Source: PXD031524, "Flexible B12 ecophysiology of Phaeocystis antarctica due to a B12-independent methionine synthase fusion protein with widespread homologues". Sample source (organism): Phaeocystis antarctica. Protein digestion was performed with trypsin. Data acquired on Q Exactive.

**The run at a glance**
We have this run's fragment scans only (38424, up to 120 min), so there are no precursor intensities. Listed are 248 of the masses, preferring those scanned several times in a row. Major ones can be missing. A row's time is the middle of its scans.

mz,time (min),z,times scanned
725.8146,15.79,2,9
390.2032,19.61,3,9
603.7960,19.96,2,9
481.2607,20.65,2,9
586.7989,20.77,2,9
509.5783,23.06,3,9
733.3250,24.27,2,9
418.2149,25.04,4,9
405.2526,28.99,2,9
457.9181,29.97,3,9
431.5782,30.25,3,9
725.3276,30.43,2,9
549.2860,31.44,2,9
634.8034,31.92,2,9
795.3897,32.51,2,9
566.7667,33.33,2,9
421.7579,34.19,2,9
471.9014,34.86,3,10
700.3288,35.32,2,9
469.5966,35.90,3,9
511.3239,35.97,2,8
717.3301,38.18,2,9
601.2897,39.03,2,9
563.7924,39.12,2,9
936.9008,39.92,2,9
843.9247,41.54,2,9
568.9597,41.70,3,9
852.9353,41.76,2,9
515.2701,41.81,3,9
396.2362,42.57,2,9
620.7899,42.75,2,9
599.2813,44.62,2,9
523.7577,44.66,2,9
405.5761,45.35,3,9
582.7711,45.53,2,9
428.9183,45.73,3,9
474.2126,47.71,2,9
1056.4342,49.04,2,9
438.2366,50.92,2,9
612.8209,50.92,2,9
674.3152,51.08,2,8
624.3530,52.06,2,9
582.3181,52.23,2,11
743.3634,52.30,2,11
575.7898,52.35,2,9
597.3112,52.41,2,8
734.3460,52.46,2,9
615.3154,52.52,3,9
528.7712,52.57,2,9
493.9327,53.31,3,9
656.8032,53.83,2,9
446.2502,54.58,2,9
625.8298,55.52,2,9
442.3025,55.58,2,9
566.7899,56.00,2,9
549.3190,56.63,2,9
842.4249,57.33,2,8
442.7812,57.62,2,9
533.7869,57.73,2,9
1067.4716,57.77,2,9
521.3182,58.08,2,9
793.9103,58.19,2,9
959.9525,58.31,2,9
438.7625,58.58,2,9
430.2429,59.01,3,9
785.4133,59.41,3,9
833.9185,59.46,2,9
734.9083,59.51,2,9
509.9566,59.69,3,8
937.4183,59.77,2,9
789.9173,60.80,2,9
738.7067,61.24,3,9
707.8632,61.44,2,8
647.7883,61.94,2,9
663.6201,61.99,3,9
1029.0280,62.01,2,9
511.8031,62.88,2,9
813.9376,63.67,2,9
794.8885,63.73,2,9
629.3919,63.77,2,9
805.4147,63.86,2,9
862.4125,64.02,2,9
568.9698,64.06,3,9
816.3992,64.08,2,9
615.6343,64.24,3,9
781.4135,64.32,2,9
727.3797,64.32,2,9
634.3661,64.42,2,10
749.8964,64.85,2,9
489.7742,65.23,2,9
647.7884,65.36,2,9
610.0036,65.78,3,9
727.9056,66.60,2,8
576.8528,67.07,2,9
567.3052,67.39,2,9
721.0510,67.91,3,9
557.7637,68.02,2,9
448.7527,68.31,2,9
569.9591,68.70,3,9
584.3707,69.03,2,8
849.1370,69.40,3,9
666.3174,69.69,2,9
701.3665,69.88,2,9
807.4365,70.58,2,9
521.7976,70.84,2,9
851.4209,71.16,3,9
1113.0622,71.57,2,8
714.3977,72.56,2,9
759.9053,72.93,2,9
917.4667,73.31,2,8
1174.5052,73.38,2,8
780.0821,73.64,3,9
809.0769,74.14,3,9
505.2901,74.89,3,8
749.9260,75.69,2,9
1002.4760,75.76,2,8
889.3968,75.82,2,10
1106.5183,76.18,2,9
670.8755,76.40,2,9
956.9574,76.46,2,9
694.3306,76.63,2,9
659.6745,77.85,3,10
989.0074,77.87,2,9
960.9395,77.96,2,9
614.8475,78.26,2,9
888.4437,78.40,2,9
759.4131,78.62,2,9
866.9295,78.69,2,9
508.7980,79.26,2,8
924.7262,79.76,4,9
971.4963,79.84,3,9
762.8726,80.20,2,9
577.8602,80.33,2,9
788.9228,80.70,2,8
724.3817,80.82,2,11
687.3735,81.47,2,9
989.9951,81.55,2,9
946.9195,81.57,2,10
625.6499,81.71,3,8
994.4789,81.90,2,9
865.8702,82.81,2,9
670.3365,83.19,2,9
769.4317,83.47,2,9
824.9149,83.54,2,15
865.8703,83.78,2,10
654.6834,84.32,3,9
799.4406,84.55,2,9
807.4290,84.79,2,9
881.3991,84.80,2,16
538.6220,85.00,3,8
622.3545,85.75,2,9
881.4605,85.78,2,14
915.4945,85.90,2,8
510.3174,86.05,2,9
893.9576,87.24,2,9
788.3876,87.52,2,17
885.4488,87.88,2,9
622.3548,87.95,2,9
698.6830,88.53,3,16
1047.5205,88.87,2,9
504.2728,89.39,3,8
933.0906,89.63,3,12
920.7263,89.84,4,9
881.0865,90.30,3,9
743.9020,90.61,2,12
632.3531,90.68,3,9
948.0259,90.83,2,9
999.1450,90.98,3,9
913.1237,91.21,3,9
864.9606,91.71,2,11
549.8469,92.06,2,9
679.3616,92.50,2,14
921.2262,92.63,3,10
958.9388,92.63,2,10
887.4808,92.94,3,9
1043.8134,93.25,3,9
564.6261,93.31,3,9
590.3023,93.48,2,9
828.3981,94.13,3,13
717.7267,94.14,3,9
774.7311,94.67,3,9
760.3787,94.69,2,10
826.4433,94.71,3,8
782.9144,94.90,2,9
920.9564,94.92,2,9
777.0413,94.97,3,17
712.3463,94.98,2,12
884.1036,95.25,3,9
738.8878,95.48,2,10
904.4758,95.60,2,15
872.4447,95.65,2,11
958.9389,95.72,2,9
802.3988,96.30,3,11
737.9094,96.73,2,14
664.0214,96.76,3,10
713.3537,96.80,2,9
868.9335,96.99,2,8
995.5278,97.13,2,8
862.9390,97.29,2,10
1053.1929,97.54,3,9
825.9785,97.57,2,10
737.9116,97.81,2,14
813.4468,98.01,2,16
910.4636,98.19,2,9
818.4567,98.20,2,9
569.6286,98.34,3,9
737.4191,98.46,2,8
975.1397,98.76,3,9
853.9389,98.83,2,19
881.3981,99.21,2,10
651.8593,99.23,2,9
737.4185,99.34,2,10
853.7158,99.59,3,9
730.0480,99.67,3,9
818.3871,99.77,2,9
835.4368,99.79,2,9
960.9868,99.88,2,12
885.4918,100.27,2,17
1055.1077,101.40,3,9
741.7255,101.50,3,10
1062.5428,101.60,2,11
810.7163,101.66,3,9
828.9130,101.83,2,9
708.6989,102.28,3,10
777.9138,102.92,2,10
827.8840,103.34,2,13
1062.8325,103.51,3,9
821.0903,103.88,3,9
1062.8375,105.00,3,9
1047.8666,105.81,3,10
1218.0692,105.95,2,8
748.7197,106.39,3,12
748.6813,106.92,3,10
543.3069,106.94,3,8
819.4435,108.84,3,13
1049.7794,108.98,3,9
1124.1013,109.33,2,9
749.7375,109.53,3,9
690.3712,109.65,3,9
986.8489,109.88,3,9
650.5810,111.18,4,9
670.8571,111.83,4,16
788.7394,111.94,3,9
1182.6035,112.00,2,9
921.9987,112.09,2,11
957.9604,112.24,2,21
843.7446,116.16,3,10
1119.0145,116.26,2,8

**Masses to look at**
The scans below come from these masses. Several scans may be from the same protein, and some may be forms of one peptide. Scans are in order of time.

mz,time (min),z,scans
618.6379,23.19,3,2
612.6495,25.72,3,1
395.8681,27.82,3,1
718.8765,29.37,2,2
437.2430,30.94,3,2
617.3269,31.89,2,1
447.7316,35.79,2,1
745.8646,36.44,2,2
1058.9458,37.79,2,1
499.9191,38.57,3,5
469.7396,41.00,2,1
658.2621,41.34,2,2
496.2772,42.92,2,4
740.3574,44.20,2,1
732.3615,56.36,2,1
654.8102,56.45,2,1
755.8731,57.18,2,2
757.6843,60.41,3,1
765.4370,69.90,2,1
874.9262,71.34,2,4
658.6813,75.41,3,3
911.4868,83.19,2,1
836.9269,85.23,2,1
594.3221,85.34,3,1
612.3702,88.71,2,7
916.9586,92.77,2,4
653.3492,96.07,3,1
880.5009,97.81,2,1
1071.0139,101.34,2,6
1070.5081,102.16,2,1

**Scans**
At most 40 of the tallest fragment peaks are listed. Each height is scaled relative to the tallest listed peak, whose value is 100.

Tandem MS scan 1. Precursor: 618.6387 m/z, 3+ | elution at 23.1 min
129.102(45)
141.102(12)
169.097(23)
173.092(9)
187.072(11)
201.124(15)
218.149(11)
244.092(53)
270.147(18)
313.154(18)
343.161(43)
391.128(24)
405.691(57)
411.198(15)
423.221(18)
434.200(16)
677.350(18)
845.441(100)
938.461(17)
Fragment assignments:
mz,ion
129.102,y1-H2O
141.102,internal PA-CO
169.097,internal PA
173.092,internal AT
201.124,y2-NH3
218.149,y2
244.092,b2
270.147,internal PAT
343.161,b3
411.198,internal PAGGQ
423.221,y9^2
677.350,y7
845.441,y9
Sequence: QDVPAGGQGGAAPATSEAAAK (90%)

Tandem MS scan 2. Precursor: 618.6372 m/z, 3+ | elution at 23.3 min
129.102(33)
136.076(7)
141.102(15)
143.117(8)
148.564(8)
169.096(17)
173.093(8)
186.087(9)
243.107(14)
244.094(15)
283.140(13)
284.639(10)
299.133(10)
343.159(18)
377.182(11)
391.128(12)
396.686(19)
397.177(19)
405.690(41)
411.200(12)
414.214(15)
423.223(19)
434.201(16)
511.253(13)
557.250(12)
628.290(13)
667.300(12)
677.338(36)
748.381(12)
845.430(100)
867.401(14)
The same precursor as scan 1 and at about the same time. Recurring here: that scan's b2, b3, y7, y9 and y9^2.
Fragment assignments:
mz,ion
129.102,y1-H2O
141.102,internal PA-CO
169.096,internal PA
173.093,internal AT
186.087,internal GQ
243.107,internal GGQ
244.094,b2
283.140,internal PAGG
343.159,b3
411.200,internal PAGGQ
414.214,y9-H2O^2
423.223,y9^2
511.253,b5
677.338,y7
748.381,y8
845.430,y9
867.401,b10
Sequence: QDVPAGGQGGAAPATSEAAAK (90%)

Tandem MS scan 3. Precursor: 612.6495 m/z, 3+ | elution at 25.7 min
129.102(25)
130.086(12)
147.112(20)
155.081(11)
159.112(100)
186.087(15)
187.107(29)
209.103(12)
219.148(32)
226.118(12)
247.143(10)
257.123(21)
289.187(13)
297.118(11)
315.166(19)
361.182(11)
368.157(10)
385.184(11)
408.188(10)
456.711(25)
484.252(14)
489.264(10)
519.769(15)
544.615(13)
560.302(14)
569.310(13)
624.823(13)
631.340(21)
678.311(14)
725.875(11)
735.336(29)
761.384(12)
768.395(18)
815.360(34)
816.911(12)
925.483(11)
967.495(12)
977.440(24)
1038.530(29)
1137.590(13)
Fragment assignments:
mz,ion
129.102,y1-H2O
130.086,y1-NH3
147.112,y1
159.112,a2
186.087,internal GQ
187.107,b2
209.103,internal HA
257.123,internal QQ
289.187,y3
315.166,b3
385.184,internal QAGQ
484.252,y10^2
489.264,y5
519.769,y11^2
560.302,y6
624.823,y13-NH3^2
631.340,y7
725.875,y15^2
761.384,y16^2
768.395,y8
816.911,y17-NH3^2
967.495,y10
1038.530,y11
1137.590,y12
Sequence: SVQAGQQVAAQHAAAEAAK (99%)

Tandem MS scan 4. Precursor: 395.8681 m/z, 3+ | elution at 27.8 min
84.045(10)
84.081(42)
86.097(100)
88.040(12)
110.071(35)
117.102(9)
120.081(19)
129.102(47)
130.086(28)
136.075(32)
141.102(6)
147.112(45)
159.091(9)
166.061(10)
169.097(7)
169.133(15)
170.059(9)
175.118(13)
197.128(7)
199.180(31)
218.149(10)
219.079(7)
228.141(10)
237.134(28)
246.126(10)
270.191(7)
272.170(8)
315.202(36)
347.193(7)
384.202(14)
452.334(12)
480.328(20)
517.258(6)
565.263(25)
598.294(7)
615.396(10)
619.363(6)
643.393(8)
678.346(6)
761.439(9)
Fragment assignments:
mz,ion
84.081,Imm-K-NH3
88.040,Imm-D
110.071,Imm-H
120.081,Imm-F
129.102,y1-H2O
130.086,y1-NH3
147.112,y1
218.149,y2
237.134,b2
315.202,y3
384.202,b3
517.258,y5
598.294,b5
Sequence: VHFVDASDPAK (99%)

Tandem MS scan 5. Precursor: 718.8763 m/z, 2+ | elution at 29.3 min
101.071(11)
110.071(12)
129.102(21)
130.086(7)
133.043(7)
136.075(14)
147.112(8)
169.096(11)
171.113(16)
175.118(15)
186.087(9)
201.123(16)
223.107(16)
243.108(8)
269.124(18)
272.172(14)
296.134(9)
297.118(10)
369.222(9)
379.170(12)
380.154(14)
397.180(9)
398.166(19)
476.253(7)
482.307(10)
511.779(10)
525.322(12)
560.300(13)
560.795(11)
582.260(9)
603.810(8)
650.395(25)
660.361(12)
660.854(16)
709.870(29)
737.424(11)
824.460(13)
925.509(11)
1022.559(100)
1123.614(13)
Fragment assignments:
mz,ion
101.071,a1
169.096,internal PA
175.118,y1
186.087,b2
243.108,b3
272.172,y2
296.134,b4-H2O
297.118,b4-NH3
369.222,y7^2
397.180,b5-H2O
398.166,b5-NH3
482.307,y4
511.779,y10^2
650.395,y6
709.870,precursor-H2O^2
737.424,y7
824.460,y8
925.509,y9
1022.559,y10
1123.614,y11
Sequence: QGGATPTSSPAPLPR (99%)

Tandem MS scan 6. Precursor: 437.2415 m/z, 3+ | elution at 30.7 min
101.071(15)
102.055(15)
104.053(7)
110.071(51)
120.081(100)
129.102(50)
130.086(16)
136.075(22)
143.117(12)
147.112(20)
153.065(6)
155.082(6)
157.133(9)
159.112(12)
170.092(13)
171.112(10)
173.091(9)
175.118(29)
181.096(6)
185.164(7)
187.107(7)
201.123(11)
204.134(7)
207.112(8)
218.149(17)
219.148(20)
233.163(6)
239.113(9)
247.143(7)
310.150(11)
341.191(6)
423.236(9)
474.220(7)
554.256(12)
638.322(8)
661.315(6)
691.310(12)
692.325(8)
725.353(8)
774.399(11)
Fragment assignments:
mz,ion
102.055,Imm-E
110.071,Imm-H
129.102,y1-H2O
130.086,y1-NH3
147.112,y1
157.133,a2
201.123,y2-NH3
218.149,y2
310.150,internal ATH
423.236,b4
661.315,y7
774.399,y8
Sequence: IATHILAAEGDAK (90%)

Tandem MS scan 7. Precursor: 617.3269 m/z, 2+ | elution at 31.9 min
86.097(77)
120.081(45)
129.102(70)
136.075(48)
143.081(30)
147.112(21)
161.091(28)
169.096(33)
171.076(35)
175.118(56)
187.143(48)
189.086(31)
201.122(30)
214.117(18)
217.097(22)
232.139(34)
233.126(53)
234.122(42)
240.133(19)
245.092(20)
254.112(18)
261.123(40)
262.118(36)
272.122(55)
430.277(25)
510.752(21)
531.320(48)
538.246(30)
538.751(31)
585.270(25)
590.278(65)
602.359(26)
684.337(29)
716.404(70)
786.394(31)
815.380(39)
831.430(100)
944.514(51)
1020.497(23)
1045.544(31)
Fragment assignments:
mz,ion
86.097,Imm-L/I
161.091,a2
171.076,b2-H2O
175.118,y1
189.086,b2
272.122,b3-H2O
430.277,y4
531.320,y5
602.359,y6
716.404,y7
831.430,y8
944.514,y9
Sequence: TSTLDNATGVVR (99%)

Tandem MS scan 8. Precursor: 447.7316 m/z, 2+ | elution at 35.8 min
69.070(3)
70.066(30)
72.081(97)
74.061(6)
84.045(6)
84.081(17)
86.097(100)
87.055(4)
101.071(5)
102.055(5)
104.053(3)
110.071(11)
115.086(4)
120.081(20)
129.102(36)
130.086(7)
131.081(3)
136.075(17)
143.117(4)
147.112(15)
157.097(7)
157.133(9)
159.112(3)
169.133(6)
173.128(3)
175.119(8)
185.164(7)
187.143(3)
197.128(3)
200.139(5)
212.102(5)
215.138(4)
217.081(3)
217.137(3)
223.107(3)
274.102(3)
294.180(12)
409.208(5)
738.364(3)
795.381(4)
Fragment assignments:
mz,ion
72.081,Imm-V
74.061,Imm-T
84.081,Imm-K-NH3
86.097,Imm-L/I
120.081,Imm-F
129.102,a2
130.086,y1-NH3
147.112,y1
157.097,b2
187.143,internal TI-CO
197.128,internal TI-H2O
215.138,internal TI
217.081,internal DT
274.102,internal GDT
294.180,y2
409.208,y3
738.364,y6
795.381,y7
Sequence: VGDTIDFK (65%); alternatively VGDTLDFK (30%)
The I/L forms fit the peaks equally well.

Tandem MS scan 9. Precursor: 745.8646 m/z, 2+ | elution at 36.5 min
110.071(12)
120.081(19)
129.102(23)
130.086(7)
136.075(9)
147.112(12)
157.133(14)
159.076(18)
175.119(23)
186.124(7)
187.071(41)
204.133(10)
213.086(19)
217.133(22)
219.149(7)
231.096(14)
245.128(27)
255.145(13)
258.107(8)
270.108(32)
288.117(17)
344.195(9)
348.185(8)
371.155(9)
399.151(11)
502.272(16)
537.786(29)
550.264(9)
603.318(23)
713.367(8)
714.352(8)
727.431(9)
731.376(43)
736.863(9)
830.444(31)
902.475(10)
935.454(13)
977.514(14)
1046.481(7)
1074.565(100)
Fragment assignments:
mz,ion
129.102,y1-H2O
130.086,y1-NH3
147.112,y1
258.107,b2
348.185,y3
550.264,y5
714.352,b7
736.863,precursor-H2O^2
935.454,y9
1046.481,y10-NH3
Sequence: QEGLQGTVQAMNSK (90%)

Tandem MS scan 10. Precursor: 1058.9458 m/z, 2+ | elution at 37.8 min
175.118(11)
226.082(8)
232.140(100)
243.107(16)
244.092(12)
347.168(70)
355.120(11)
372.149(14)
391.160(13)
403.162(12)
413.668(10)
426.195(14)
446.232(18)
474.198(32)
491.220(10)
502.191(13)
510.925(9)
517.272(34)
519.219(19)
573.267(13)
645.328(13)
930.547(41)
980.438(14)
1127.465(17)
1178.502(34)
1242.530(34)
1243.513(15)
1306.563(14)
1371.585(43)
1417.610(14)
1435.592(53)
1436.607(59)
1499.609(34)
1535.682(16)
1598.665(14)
Fragment assignments:
mz,ion
175.118,y1
226.082,b3-NH3
232.140,y2
243.107,b3
244.092,internal NE
347.168,y3
355.120,b4-NH3
372.149,b4
391.160,internal NEF
446.232,y4
491.220,a5
502.191,b5-NH3
517.272,y5
519.219,b5
645.328,y6
980.438,y9
1127.465,y10
1178.502,y11-CH4SO
1242.530,y11
1306.563,y12-CH4SO
1499.609,y13
1598.665,y14
Sequence: AGNEFVEQDM[+15.9949]STM[+15.9949]QAVDGR (99%)

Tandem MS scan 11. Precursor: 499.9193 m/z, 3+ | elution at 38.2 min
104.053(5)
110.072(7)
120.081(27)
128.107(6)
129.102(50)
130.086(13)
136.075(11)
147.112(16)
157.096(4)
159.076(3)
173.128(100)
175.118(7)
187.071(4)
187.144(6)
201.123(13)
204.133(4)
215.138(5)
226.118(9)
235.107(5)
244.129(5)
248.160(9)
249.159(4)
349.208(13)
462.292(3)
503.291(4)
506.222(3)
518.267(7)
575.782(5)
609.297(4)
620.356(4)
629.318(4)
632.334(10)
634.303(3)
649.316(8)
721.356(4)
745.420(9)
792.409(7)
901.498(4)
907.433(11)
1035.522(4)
Fragment assignments:
mz,ion
110.072,Imm-H
129.102,y1-H2O
130.086,y1-NH3
147.112,y1
159.076,b2
201.123,y2-NH3
609.297,b6
634.303,y6
Sequence: SAHALELAAAEESAK (90%)

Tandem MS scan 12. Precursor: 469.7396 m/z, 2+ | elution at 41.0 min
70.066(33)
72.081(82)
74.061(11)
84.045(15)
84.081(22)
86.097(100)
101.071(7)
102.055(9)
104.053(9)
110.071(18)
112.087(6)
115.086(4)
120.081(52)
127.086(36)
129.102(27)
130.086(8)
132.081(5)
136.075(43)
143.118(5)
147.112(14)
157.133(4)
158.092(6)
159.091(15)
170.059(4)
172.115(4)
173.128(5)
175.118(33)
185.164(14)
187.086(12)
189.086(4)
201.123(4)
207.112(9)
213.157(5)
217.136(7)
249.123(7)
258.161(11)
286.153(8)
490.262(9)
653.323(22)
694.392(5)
Fragment assignments:
mz,ion
72.081,Imm-V
74.061,Imm-T
112.087,Imm-R-NH3
136.075,Imm-Y
158.092,y1-NH3
159.091,Imm-W
175.118,y1
258.161,a2
286.153,b2
490.262,y4
653.323,y5
Sequence: VWYTVDR (90%)

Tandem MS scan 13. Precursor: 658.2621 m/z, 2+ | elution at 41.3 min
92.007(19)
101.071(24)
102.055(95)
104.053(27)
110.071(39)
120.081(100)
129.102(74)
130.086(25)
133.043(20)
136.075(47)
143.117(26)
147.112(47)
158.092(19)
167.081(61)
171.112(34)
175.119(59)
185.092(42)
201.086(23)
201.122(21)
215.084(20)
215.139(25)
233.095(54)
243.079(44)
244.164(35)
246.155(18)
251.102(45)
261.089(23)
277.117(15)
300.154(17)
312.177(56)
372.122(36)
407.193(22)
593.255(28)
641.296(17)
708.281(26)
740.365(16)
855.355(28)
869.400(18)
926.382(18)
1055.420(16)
Fragment assignments:
mz,ion
102.055,a1
104.053,Imm-M
120.081,Imm-F
129.102,y1-H2O
130.086,y1-NH3
147.112,y1
201.086,internal EA
233.095,a2
243.079,b2-H2O
261.089,b2
372.122,b3-H2O
407.193,y3
593.255,y5
708.281,y6
855.355,y7
926.382,y8
1055.420,y9
Sequence: EMEAFDGEMEK (99%)

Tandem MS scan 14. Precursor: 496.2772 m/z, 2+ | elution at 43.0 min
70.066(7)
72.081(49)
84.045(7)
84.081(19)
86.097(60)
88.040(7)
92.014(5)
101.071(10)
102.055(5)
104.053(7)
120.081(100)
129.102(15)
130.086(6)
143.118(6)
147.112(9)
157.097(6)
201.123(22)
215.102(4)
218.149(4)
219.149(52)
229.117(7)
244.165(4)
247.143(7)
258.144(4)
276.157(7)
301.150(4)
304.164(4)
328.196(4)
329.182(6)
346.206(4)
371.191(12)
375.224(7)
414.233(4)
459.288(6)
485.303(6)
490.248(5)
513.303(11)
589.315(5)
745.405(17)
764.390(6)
Fragment assignments:
mz,ion
72.081,Imm-V
84.045,Imm-E-H2O
84.081,Imm-K-NH3
88.040,Imm-D
102.055,Imm-E
120.081,Imm-F
129.102,y1-H2O
130.086,y1-NH3
147.112,y1
157.097,internal VG
201.123,internal VE-CO
215.102,internal VD
219.149,a2
229.117,internal VE
247.143,b2
258.144,y2-H2O
276.157,y2
304.164,b3
371.191,internal GVVD
375.224,y3
490.248,y4
589.315,y5
745.405,y7
Sequence: FVGVVDVEK (99%)

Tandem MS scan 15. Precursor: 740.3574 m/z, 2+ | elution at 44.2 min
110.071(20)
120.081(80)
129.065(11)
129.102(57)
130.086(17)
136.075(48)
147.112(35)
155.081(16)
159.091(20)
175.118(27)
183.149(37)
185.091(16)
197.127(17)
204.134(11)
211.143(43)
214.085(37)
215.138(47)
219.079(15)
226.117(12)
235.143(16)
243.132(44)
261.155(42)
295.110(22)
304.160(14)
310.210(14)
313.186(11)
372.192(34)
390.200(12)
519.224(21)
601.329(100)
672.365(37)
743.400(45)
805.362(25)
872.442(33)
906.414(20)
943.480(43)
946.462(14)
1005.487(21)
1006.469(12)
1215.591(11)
Fragment assignments:
mz,ion
120.081,Imm-F
129.102,y1-H2O
130.086,y1-NH3
147.112,y1
185.091,internal PS
204.134,y2
215.138,a2
219.079,internal M[+15.9949]A
243.132,b2
261.155,y3
295.110,internal FM[+15.9949]
372.192,b3-H2O
390.200,b3
519.224,b4-H2O
601.329,y7
672.365,y8
743.400,y9
872.442,y10
943.480,y11
Sequence: ELFM[+15.9949]AEAAPSGVGGK (99%)

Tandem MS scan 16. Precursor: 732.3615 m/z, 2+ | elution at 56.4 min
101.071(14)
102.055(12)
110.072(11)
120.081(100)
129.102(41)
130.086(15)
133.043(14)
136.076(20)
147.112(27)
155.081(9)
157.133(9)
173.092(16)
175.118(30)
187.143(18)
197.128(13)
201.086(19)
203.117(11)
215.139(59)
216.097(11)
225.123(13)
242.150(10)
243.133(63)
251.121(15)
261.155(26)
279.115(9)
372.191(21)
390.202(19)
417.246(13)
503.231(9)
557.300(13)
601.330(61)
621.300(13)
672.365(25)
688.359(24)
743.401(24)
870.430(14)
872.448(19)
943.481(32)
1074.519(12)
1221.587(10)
Against scan 15, the neutral mass is about 15.99 Da lighter. Shared peaks include that scan's b3, y1, y3, y7, y8, y9, y10 and y11.
Fragment assignments:
mz,ion
102.055,a1
120.081,Imm-F
129.102,y1-H2O
130.086,y1-NH3
147.112,y1
173.092,internal AE-CO
201.086,internal AE
215.139,a2
225.123,b2-H2O
243.133,b2
251.121,internal FM-CO
261.155,y3
279.115,internal FM
372.191,b3-H2O
390.202,b3
417.246,y5
503.231,b4-H2O
601.330,y7
672.365,y8
743.401,y9
872.448,y10
943.481,y11
1074.519,y12
1221.587,y13
Sequence: ELFMAEAAPSGVGGK (99%)

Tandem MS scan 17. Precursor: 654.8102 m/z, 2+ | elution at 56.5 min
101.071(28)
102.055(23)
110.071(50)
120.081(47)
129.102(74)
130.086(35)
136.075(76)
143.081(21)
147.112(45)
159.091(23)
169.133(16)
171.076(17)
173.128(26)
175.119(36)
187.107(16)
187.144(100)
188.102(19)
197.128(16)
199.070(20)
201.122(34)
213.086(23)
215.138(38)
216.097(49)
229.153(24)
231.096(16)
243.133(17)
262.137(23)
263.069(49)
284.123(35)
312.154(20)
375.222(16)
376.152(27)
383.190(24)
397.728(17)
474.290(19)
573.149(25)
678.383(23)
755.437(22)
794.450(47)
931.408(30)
Fragment assignments:
mz,ion
102.055,Imm-E
129.102,y1-H2O
130.086,y1-NH3
147.112,y1
159.091,Imm-W
187.144,a2
197.128,b2-H2O
215.138,b2
Sequence: TLENELEWM[+15.9949]K (60%)

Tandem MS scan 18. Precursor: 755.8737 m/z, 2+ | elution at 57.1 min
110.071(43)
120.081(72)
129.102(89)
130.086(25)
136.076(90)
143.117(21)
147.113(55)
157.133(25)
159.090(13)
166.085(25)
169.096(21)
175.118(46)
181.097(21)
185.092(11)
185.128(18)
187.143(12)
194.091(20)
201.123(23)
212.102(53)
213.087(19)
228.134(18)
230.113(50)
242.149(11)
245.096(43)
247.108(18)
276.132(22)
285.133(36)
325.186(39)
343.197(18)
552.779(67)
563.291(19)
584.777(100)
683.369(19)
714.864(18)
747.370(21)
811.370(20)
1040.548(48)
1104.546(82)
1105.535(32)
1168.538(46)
Fragment assignments:
mz,ion
120.081,Imm-F
175.118,y1
212.102,b2-H2O
213.087,b2-NH3
230.113,b2
325.186,b3-H2O
343.197,b3
552.779,y10-CH4SO^2
563.291,y5
584.777,y10^2
811.370,y7
1104.546,y10-CH4SO
1168.538,y10
Sequence: QTLPM[+15.9949]LTM[+15.9949]SPGFR (90%)

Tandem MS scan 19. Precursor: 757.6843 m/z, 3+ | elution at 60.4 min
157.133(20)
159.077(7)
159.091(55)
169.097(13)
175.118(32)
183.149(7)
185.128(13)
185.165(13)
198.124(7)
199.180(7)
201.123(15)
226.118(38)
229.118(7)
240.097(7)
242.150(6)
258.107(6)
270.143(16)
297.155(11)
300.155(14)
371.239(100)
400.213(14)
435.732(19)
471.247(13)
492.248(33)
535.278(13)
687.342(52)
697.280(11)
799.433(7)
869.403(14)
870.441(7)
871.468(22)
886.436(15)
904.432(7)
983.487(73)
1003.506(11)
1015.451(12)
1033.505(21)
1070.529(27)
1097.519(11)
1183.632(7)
Fragment assignments:
mz,ion
159.091,Imm-W
175.118,y1
198.124,internal PQ-CO
226.118,internal PQ
240.097,internal EQ-H2O
242.150,internal QL
258.107,internal EQ
297.155,internal PQA
371.239,y3
492.248,y10^2
687.342,y7
697.280,b6-NH3
869.403,y9-NH3
886.436,y9
983.487,y10
1015.451,b9
1070.529,y11
Sequence: QAEEQQLGMWSPQAGGSDPVR (90%)

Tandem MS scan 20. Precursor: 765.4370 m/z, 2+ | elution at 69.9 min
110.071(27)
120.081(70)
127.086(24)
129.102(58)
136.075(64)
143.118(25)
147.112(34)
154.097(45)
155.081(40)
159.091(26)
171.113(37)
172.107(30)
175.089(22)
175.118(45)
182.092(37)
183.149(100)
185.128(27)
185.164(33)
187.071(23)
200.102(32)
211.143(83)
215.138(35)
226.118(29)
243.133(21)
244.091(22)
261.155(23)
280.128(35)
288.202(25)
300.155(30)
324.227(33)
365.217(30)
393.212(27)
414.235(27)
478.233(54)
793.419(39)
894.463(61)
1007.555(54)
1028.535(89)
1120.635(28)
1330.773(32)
Fragment assignments:
mz,ion
129.102,y1-H2O
136.075,Imm-Y
147.112,y1
172.107,a2
182.092,b2-H2O
200.102,b2
261.155,y2
280.128,b3-NH3
324.227,internal PII
393.212,b4-NH3
793.419,y7
894.463,y8
1007.555,y9
1120.635,y10
1330.773,y12
Sequence: QAPIILTGYQALNK (99%)

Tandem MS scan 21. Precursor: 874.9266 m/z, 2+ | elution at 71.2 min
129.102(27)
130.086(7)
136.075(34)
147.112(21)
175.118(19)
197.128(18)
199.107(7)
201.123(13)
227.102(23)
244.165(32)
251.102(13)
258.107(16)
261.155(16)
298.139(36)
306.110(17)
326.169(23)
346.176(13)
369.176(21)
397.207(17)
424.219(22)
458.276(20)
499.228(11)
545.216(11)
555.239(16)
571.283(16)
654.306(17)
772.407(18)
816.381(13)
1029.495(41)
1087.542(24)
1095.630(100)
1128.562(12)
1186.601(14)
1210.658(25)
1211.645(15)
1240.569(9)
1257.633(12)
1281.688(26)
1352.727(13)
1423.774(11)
Fragment assignments:
mz,ion
129.102,y1-H2O
130.086,y1-NH3
147.112,y1
244.165,y2
306.110,b3
499.228,b5-CH4SO
545.216,b5-H2O
1087.542,y9
1186.601,y10
1257.633,y11
Sequence: TGM[+15.9949]WAVLNEEC[+57.0215]VVPK (90%)
Probably mixed in: YSIEQVGVSTNFYGGK/2 at m/z 874.93, with b2 251.102, y3 261.155, y4 424.219, y5 571.283, y10 1029.495, y11 1128.562

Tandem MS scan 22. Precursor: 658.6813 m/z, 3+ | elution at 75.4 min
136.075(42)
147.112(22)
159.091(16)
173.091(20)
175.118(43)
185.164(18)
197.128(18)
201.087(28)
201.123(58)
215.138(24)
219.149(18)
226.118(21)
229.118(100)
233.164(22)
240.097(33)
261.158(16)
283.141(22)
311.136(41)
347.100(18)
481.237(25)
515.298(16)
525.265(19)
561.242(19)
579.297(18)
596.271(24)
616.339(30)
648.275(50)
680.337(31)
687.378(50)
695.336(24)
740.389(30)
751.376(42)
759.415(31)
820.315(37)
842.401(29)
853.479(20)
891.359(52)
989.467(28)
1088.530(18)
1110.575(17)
Fragment assignments:
mz,ion
175.118,y1
579.297,y5
616.339,y6-CH4SO
680.337,y6
687.378,y7-CH4SO
740.389,b7
751.376,y7
853.479,b8
1110.575,b10
Sequence: SKPQDAIIEQIATGSM[+15.9949]LR (90%)

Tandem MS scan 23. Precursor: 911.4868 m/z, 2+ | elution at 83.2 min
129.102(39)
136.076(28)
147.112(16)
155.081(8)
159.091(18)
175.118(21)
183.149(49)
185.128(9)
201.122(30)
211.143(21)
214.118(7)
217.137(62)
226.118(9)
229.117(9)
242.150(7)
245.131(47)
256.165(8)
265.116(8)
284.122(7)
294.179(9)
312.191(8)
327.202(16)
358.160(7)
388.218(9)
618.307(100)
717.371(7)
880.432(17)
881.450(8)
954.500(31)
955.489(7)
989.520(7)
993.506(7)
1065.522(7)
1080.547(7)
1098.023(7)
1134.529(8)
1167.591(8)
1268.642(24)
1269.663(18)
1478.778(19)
Fragment assignments:
mz,ion
129.102,y1-H2O
136.076,Imm-Y
147.112,y1
155.081,internal PG
183.149,internal PI-CO
201.122,internal SL
211.143,internal PI
217.137,a2
245.131,b2
284.122,internal PGE
294.179,internal PIT-H2O
312.191,internal PIT
618.307,y6
717.371,y7
880.432,y8
993.506,y9
1080.547,y10
1167.591,y11
1268.642,y12
1478.778,y14
Sequence: MLVPITSSLYVPGETSK (99%)

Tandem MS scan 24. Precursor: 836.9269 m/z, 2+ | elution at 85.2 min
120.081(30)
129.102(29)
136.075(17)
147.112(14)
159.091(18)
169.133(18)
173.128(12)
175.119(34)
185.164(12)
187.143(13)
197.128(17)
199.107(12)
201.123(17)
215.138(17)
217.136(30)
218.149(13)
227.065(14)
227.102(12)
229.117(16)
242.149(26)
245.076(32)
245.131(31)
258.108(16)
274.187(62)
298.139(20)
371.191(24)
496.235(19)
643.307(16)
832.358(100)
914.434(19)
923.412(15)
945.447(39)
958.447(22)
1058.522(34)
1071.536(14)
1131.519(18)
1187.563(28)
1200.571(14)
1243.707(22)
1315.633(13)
Fragment assignments:
mz,ion
175.119,y1
217.136,a2
242.149,internal LQ
245.131,b2
258.108,internal QE
274.187,y2
371.191,internal LQE
832.358,y7
945.447,y8
1058.522,y9
1187.563,y10
1315.633,y11
Sequence: LMLQEILPC[+57.0215]EGDVR (90%)
Probably mixed in: EDVEEIDSLFYDAK/2 at m/z 836.88, with y1 147.112, y2 218.149, b2 245.076, y4 496.235, y5 643.307, y8 958.447, y9 1071.536, y10 1200.571

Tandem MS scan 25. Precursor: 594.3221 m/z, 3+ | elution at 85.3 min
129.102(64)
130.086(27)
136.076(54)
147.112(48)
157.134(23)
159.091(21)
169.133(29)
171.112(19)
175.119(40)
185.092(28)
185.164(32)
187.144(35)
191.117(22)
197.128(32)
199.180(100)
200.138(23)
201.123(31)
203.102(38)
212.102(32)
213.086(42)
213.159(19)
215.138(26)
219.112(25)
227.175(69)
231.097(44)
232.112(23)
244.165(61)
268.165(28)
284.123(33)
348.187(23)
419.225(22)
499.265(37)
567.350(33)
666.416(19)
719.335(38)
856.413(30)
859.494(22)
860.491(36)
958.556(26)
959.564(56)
Fragment assignments:
mz,ion
129.102,y1-H2O
130.086,y1-NH3
147.112,y1
159.091,Imm-W
169.133,a2
197.128,b2
244.165,y2
268.165,internal PVA
284.123,internal PDA
499.265,y4-H2O
567.350,b6
666.416,b7
719.335,y6
860.491,b9-H2O
Sequence: VPVASLVPDALSDW[+15.9949]APK (35%)

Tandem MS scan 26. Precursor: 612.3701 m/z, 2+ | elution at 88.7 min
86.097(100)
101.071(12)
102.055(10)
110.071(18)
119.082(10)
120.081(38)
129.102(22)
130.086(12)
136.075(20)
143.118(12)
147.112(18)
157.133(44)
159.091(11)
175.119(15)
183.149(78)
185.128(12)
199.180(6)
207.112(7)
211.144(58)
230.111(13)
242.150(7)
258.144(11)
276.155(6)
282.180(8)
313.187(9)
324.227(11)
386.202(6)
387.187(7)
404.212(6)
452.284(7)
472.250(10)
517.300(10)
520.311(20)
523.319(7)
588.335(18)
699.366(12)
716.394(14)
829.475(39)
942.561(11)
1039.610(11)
Fragment assignments:
mz,ion
86.097,Imm-L/I
101.071,Imm-Q
102.055,Imm-E
129.102,y1-H2O
130.086,y1-NH3
147.112,y1
157.133,a2
183.149,internal LP-CO
185.128,b2
211.144,internal LP
242.150,internal LQ
258.144,y2-H2O
276.155,y2
282.180,b3
313.187,internal LQA
324.227,internal LPL
386.202,y3-H2O
387.187,y3-NH3
404.212,y3
452.284,internal PLLQ
517.300,y4
520.311,y9^2
588.335,y5
699.366,y6-NH3
716.394,y6
829.475,y7
942.561,y8
1039.610,y9
Sequence: ALPLLQALQEK (99%)

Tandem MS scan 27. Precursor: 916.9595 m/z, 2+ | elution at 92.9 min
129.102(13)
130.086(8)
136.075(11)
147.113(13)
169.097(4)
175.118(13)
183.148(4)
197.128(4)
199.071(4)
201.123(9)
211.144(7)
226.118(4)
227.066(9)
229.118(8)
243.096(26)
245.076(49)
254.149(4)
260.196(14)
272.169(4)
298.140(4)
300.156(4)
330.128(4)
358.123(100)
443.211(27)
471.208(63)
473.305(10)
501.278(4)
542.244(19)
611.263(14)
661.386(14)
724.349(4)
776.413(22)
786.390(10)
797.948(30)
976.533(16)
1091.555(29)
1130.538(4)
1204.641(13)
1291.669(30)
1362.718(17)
Fragment assignments:
mz,ion
129.102,y1-H2O
130.086,y1-NH3
147.113,y1
201.123,internal SL
227.066,internal ED-H2O
229.118,internal DL
243.096,b2
245.076,internal ED
260.196,y2
300.156,internal DLA
330.128,a3
358.123,b3
443.211,a4
471.208,b4
473.305,y4
542.244,b5
611.263,b6-H2O
661.386,y6
724.349,b7-H2O
776.413,y7
976.533,y9
1091.555,y10
1204.641,y11
1291.669,y12
1362.718,y13
Sequence: [+42.0106]-AEDLASLDSIDSTNVLK (99%)

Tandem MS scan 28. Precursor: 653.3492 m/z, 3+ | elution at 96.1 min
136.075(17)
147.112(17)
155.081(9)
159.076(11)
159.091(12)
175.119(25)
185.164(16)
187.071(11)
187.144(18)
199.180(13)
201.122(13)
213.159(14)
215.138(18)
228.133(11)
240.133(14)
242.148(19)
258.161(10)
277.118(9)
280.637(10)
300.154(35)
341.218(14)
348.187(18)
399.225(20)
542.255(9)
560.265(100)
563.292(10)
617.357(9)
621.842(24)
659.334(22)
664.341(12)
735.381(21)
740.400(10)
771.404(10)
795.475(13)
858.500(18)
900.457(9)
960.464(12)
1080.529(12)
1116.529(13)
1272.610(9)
Relative to scan 22, the neutral mass is about 16.00 Da lighter. Shared peaks include that scan's b7 and y1. Moved by the same mass: that scan's y5 to 563.292, y6 to 664.341, y7 to 735.381.
Fragment assignments:
mz,ion
175.119,y1
563.292,y5
664.341,y6
735.381,y7
740.400,b7
Sequence: SKPQDAIIEQIATGSMLR (90%)

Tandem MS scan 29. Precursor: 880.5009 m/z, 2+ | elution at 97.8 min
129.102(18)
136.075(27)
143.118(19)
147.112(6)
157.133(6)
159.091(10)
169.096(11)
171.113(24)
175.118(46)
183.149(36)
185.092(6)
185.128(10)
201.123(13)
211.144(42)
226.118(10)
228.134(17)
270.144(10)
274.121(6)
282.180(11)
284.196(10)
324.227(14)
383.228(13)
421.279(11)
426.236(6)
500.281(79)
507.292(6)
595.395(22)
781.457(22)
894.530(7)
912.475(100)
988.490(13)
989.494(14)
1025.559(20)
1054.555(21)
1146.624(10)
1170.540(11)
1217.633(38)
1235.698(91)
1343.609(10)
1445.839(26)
Fragment assignments:
mz,ion
143.118,a2
171.113,b2
175.118,y1
183.149,internal PL-CO
185.092,internal SP
201.123,internal IS
211.144,internal PL
228.134,b3
324.227,internal LPL
421.279,internal PLPL
500.281,y4
507.292,b6-H2O
912.475,y8
1025.559,y9
1235.698,y11
1445.839,y13
Sequence: AVGSPLPLLPISDPIDR (99%)

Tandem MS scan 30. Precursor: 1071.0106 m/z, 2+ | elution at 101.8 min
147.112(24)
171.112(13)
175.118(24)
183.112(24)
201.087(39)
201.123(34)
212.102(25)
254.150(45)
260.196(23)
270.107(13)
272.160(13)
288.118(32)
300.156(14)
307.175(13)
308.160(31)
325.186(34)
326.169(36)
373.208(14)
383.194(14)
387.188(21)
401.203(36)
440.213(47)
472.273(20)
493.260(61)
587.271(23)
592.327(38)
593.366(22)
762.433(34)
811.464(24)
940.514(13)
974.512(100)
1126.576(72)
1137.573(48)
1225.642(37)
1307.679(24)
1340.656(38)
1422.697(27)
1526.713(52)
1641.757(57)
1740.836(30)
Fragment assignments:
mz,ion
147.112,y1
171.112,internal GL
183.112,internal VT-H2O
201.123,internal VT
212.102,b2
270.107,internal PDG
307.175,b3-H2O
308.160,b3-NH3
325.186,b3
326.169,internal PLD
383.194,internal PDGI
440.213,b4
493.260,y5
592.327,y6
762.433,y8
974.512,y10
1137.573,y11
1307.679,y13
1422.697,y14
Sequence: NPLDFMDGLYPDGIVTTSGK selected as M+1 (80%)

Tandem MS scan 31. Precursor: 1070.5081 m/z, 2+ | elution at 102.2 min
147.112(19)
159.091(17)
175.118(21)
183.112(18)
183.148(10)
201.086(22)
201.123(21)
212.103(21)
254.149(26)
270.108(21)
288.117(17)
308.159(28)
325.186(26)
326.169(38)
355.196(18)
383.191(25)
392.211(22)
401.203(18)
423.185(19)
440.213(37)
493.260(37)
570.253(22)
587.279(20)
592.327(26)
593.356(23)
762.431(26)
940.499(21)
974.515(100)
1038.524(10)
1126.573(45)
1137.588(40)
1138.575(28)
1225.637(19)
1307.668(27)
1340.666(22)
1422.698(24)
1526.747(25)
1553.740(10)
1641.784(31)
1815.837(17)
Fragment assignments:
mz,ion
147.112,y1
183.112,internal VT-H2O
201.123,internal VT
212.103,b2
270.108,internal PDG
308.159,b3-NH3
325.186,b3
326.169,internal PLD
383.191,internal PDGI
392.211,y4
423.185,b4-NH3
440.213,b4
493.260,y5
570.253,b5-NH3
587.279,b5
592.327,y6
762.431,y8
974.515,y10
1307.668,y13
1422.698,y14
1553.740,y15
1815.837,y17
Sequence: NPLDFMDGLYPDGIVTTSGK (90%)

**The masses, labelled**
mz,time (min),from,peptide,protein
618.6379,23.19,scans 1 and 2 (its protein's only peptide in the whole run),QDVPAGGQGGAAPATSEAAAK,Uncharacterized protein (A0A7S0EH00) (rests on one peptide)
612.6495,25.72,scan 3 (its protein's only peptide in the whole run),SVQAGQQVAAQHAAAEAAK,Uncharacterized protein (A0A7S0HB17) (rests on one peptide)
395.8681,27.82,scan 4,VHFVDASDPAK,Acetyl-CoA carboxylase (A0A7S0EWT1)
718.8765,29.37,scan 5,QGGATPTSSPAPLPR,Acetyl-CoA carboxylase (A0A7S0EWT1)
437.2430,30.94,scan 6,IATHILAAEGDAK,ABC transporter domain-containing protein (A0A7S0EGY2)
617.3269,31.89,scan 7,TSTLDNATGVVR,Acetyl-CoA carboxylase (A0A7S0EWT1)
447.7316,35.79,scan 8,VGDTIDFK (I or L uncertain),NADH-cytochrome b5 reductase (A0A7S0EJI5)
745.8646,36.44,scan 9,QEGLQGTVQAMNSK,Prefoldin subunit 5 (A0A7S0EKD7)
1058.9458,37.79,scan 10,AGNEFVEQDM[+15.9949]STM[+15.9949]QAVDGR,Myosin motor domain-containing protein (A0A7S0HLT6)
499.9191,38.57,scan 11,SAHALELAAAEESAK,Uncharacterized protein (A0A7S0HCE2)
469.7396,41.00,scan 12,VWYTVDR,NADH-cytochrome b5 reductase (A0A7S0EJI5)
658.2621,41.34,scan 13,EMEAFDGEMEK,Homoserine dehydrogenase (A0A7S0HGW6)
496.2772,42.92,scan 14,FVGVVDVEK,Homoserine dehydrogenase (A0A7S0HGW6)
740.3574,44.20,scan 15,ELFM[+15.9949]AEAAPSGVGGK,Myosin motor domain-containing protein (A0A7S0HLT6)
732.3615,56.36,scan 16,ELFMAEAAPSGVGGK,Myosin motor domain-containing protein (A0A7S0HLT6)
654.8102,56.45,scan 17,TLENELEWM[+15.9949]K (uncertain),"ABC transporter domain-containing protein (A0A7S0EGY2), if the peptide is right"
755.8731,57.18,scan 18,QTLPM[+15.9949]LTM[+15.9949]SPGFR,ABC transporter domain-containing protein (A0A7S0EGY2)
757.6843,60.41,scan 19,QAEEQQLGMWSPQAGGSDPVR,Uncharacterized protein (A0A7S0HCE2)
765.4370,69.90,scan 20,QAPIILTGYQALNK,Acetyl-CoA carboxylase (A0A7S0EWT1)
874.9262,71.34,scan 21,TGM[+15.9949]WAVLNEEC[+57.0215]VVPK,Myosin motor domain-containing protein (A0A7S0HLT6)
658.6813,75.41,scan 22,SKPQDAIIEQIATGSM[+15.9949]LR,Uncharacterized protein (A0A7S0HCE2)
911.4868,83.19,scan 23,MLVPITSSLYVPGETSK,Prefoldin subunit 5 (A0A7S0EKD7)
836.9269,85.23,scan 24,LMLQEILPC[+57.0215]EGDVR,ABC transporter domain-containing protein (A0A7S0EGY2)
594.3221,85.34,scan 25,VPVASLVPDALSDW[+15.9949]APK (only a guess),"Homoserine dehydrogenase (A0A7S0HGW6), if the peptide is right"
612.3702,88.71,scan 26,ALPLLQALQEK,Uncharacterized protein (A0A7S0HCE2)
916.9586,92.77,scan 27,[+42.0106]-AEDLASLDSIDSTNVLK,Myosin motor domain-containing protein (A0A7S0HLT6)
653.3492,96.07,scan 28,SKPQDAIIEQIATGSMLR,Uncharacterized protein (A0A7S0HCE2)
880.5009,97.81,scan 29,AVGSPLPLLPISDPIDR,Acetyl-CoA carboxylase (A0A7S0EWT1)
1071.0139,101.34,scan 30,NPLDFMDGLYPDGIVTTSGK selected as M+1 (uncertain),"ABC transporter domain-containing protein (A0A7S0EGY2), if the peptide is right"
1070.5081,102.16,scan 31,NPLDFMDGLYPDGIVTTSGK,ABC transporter domain-containing protein (A0A7S0EGY2)

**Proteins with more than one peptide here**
- Scans 4, 5, 7, 20 and 29: 5 peptides of Acetyl-CoA carboxylase (PANT1444_LOCUS14219, A0A7S0EWT1). These scans cover residues 43-54, 293-307, 783-793, 900-913 and 962-978 of its 1322 residues.
- Scans 6, 18, 24 and 31: 4 peptides of ABC transporter domain-containing protein (PANT1444_LOCUS7884, A0A7S0EGY2). These scans cover residues 133-146, 169-188, 210-222 and 562-574 of its 611 residues. Scans 17 and 30 may belong here too.
- Scans 8 and 12: 2 peptides of NADH-cytochrome b5 reductase (PANT1444_LOCUS8937, A0A7S0EJI5). These scans cover residues 171-178 and 272-278 of its 338 residues.
- Scans 9 and 23: 2 peptides of Prefoldin subunit 5 (PANT1444_LOCUS9284, A0A7S0EKD7). These scans cover residues 63-79 and 126-139 of its 152 residues.
- Scans 10, 15, 16, 21 and 27: 4 peptides of Myosin motor domain-containing protein (PANT1444_LOCUS8416, A0A7S0HLT6). These scans cover residues 2-18, 316-334, 442-456 and 531-545 of its 1358 residues.
- Scans 11, 19, 22, 26 and 28: 4 peptides of Uncharacterized protein (PANT1444_LOCUS1369, A0A7S0HCE2). These scans cover residues 46-66, 85-102, 528-542 and 774-784 of its 806 residues.
- Scans 13 and 14: 2 peptides of Homoserine dehydrogenase (PANT1444_LOCUS6602, A0A7S0HGW6). These scans cover residues 328-338 and 352-360 of its 425 residues. Scan 25 may belong here too.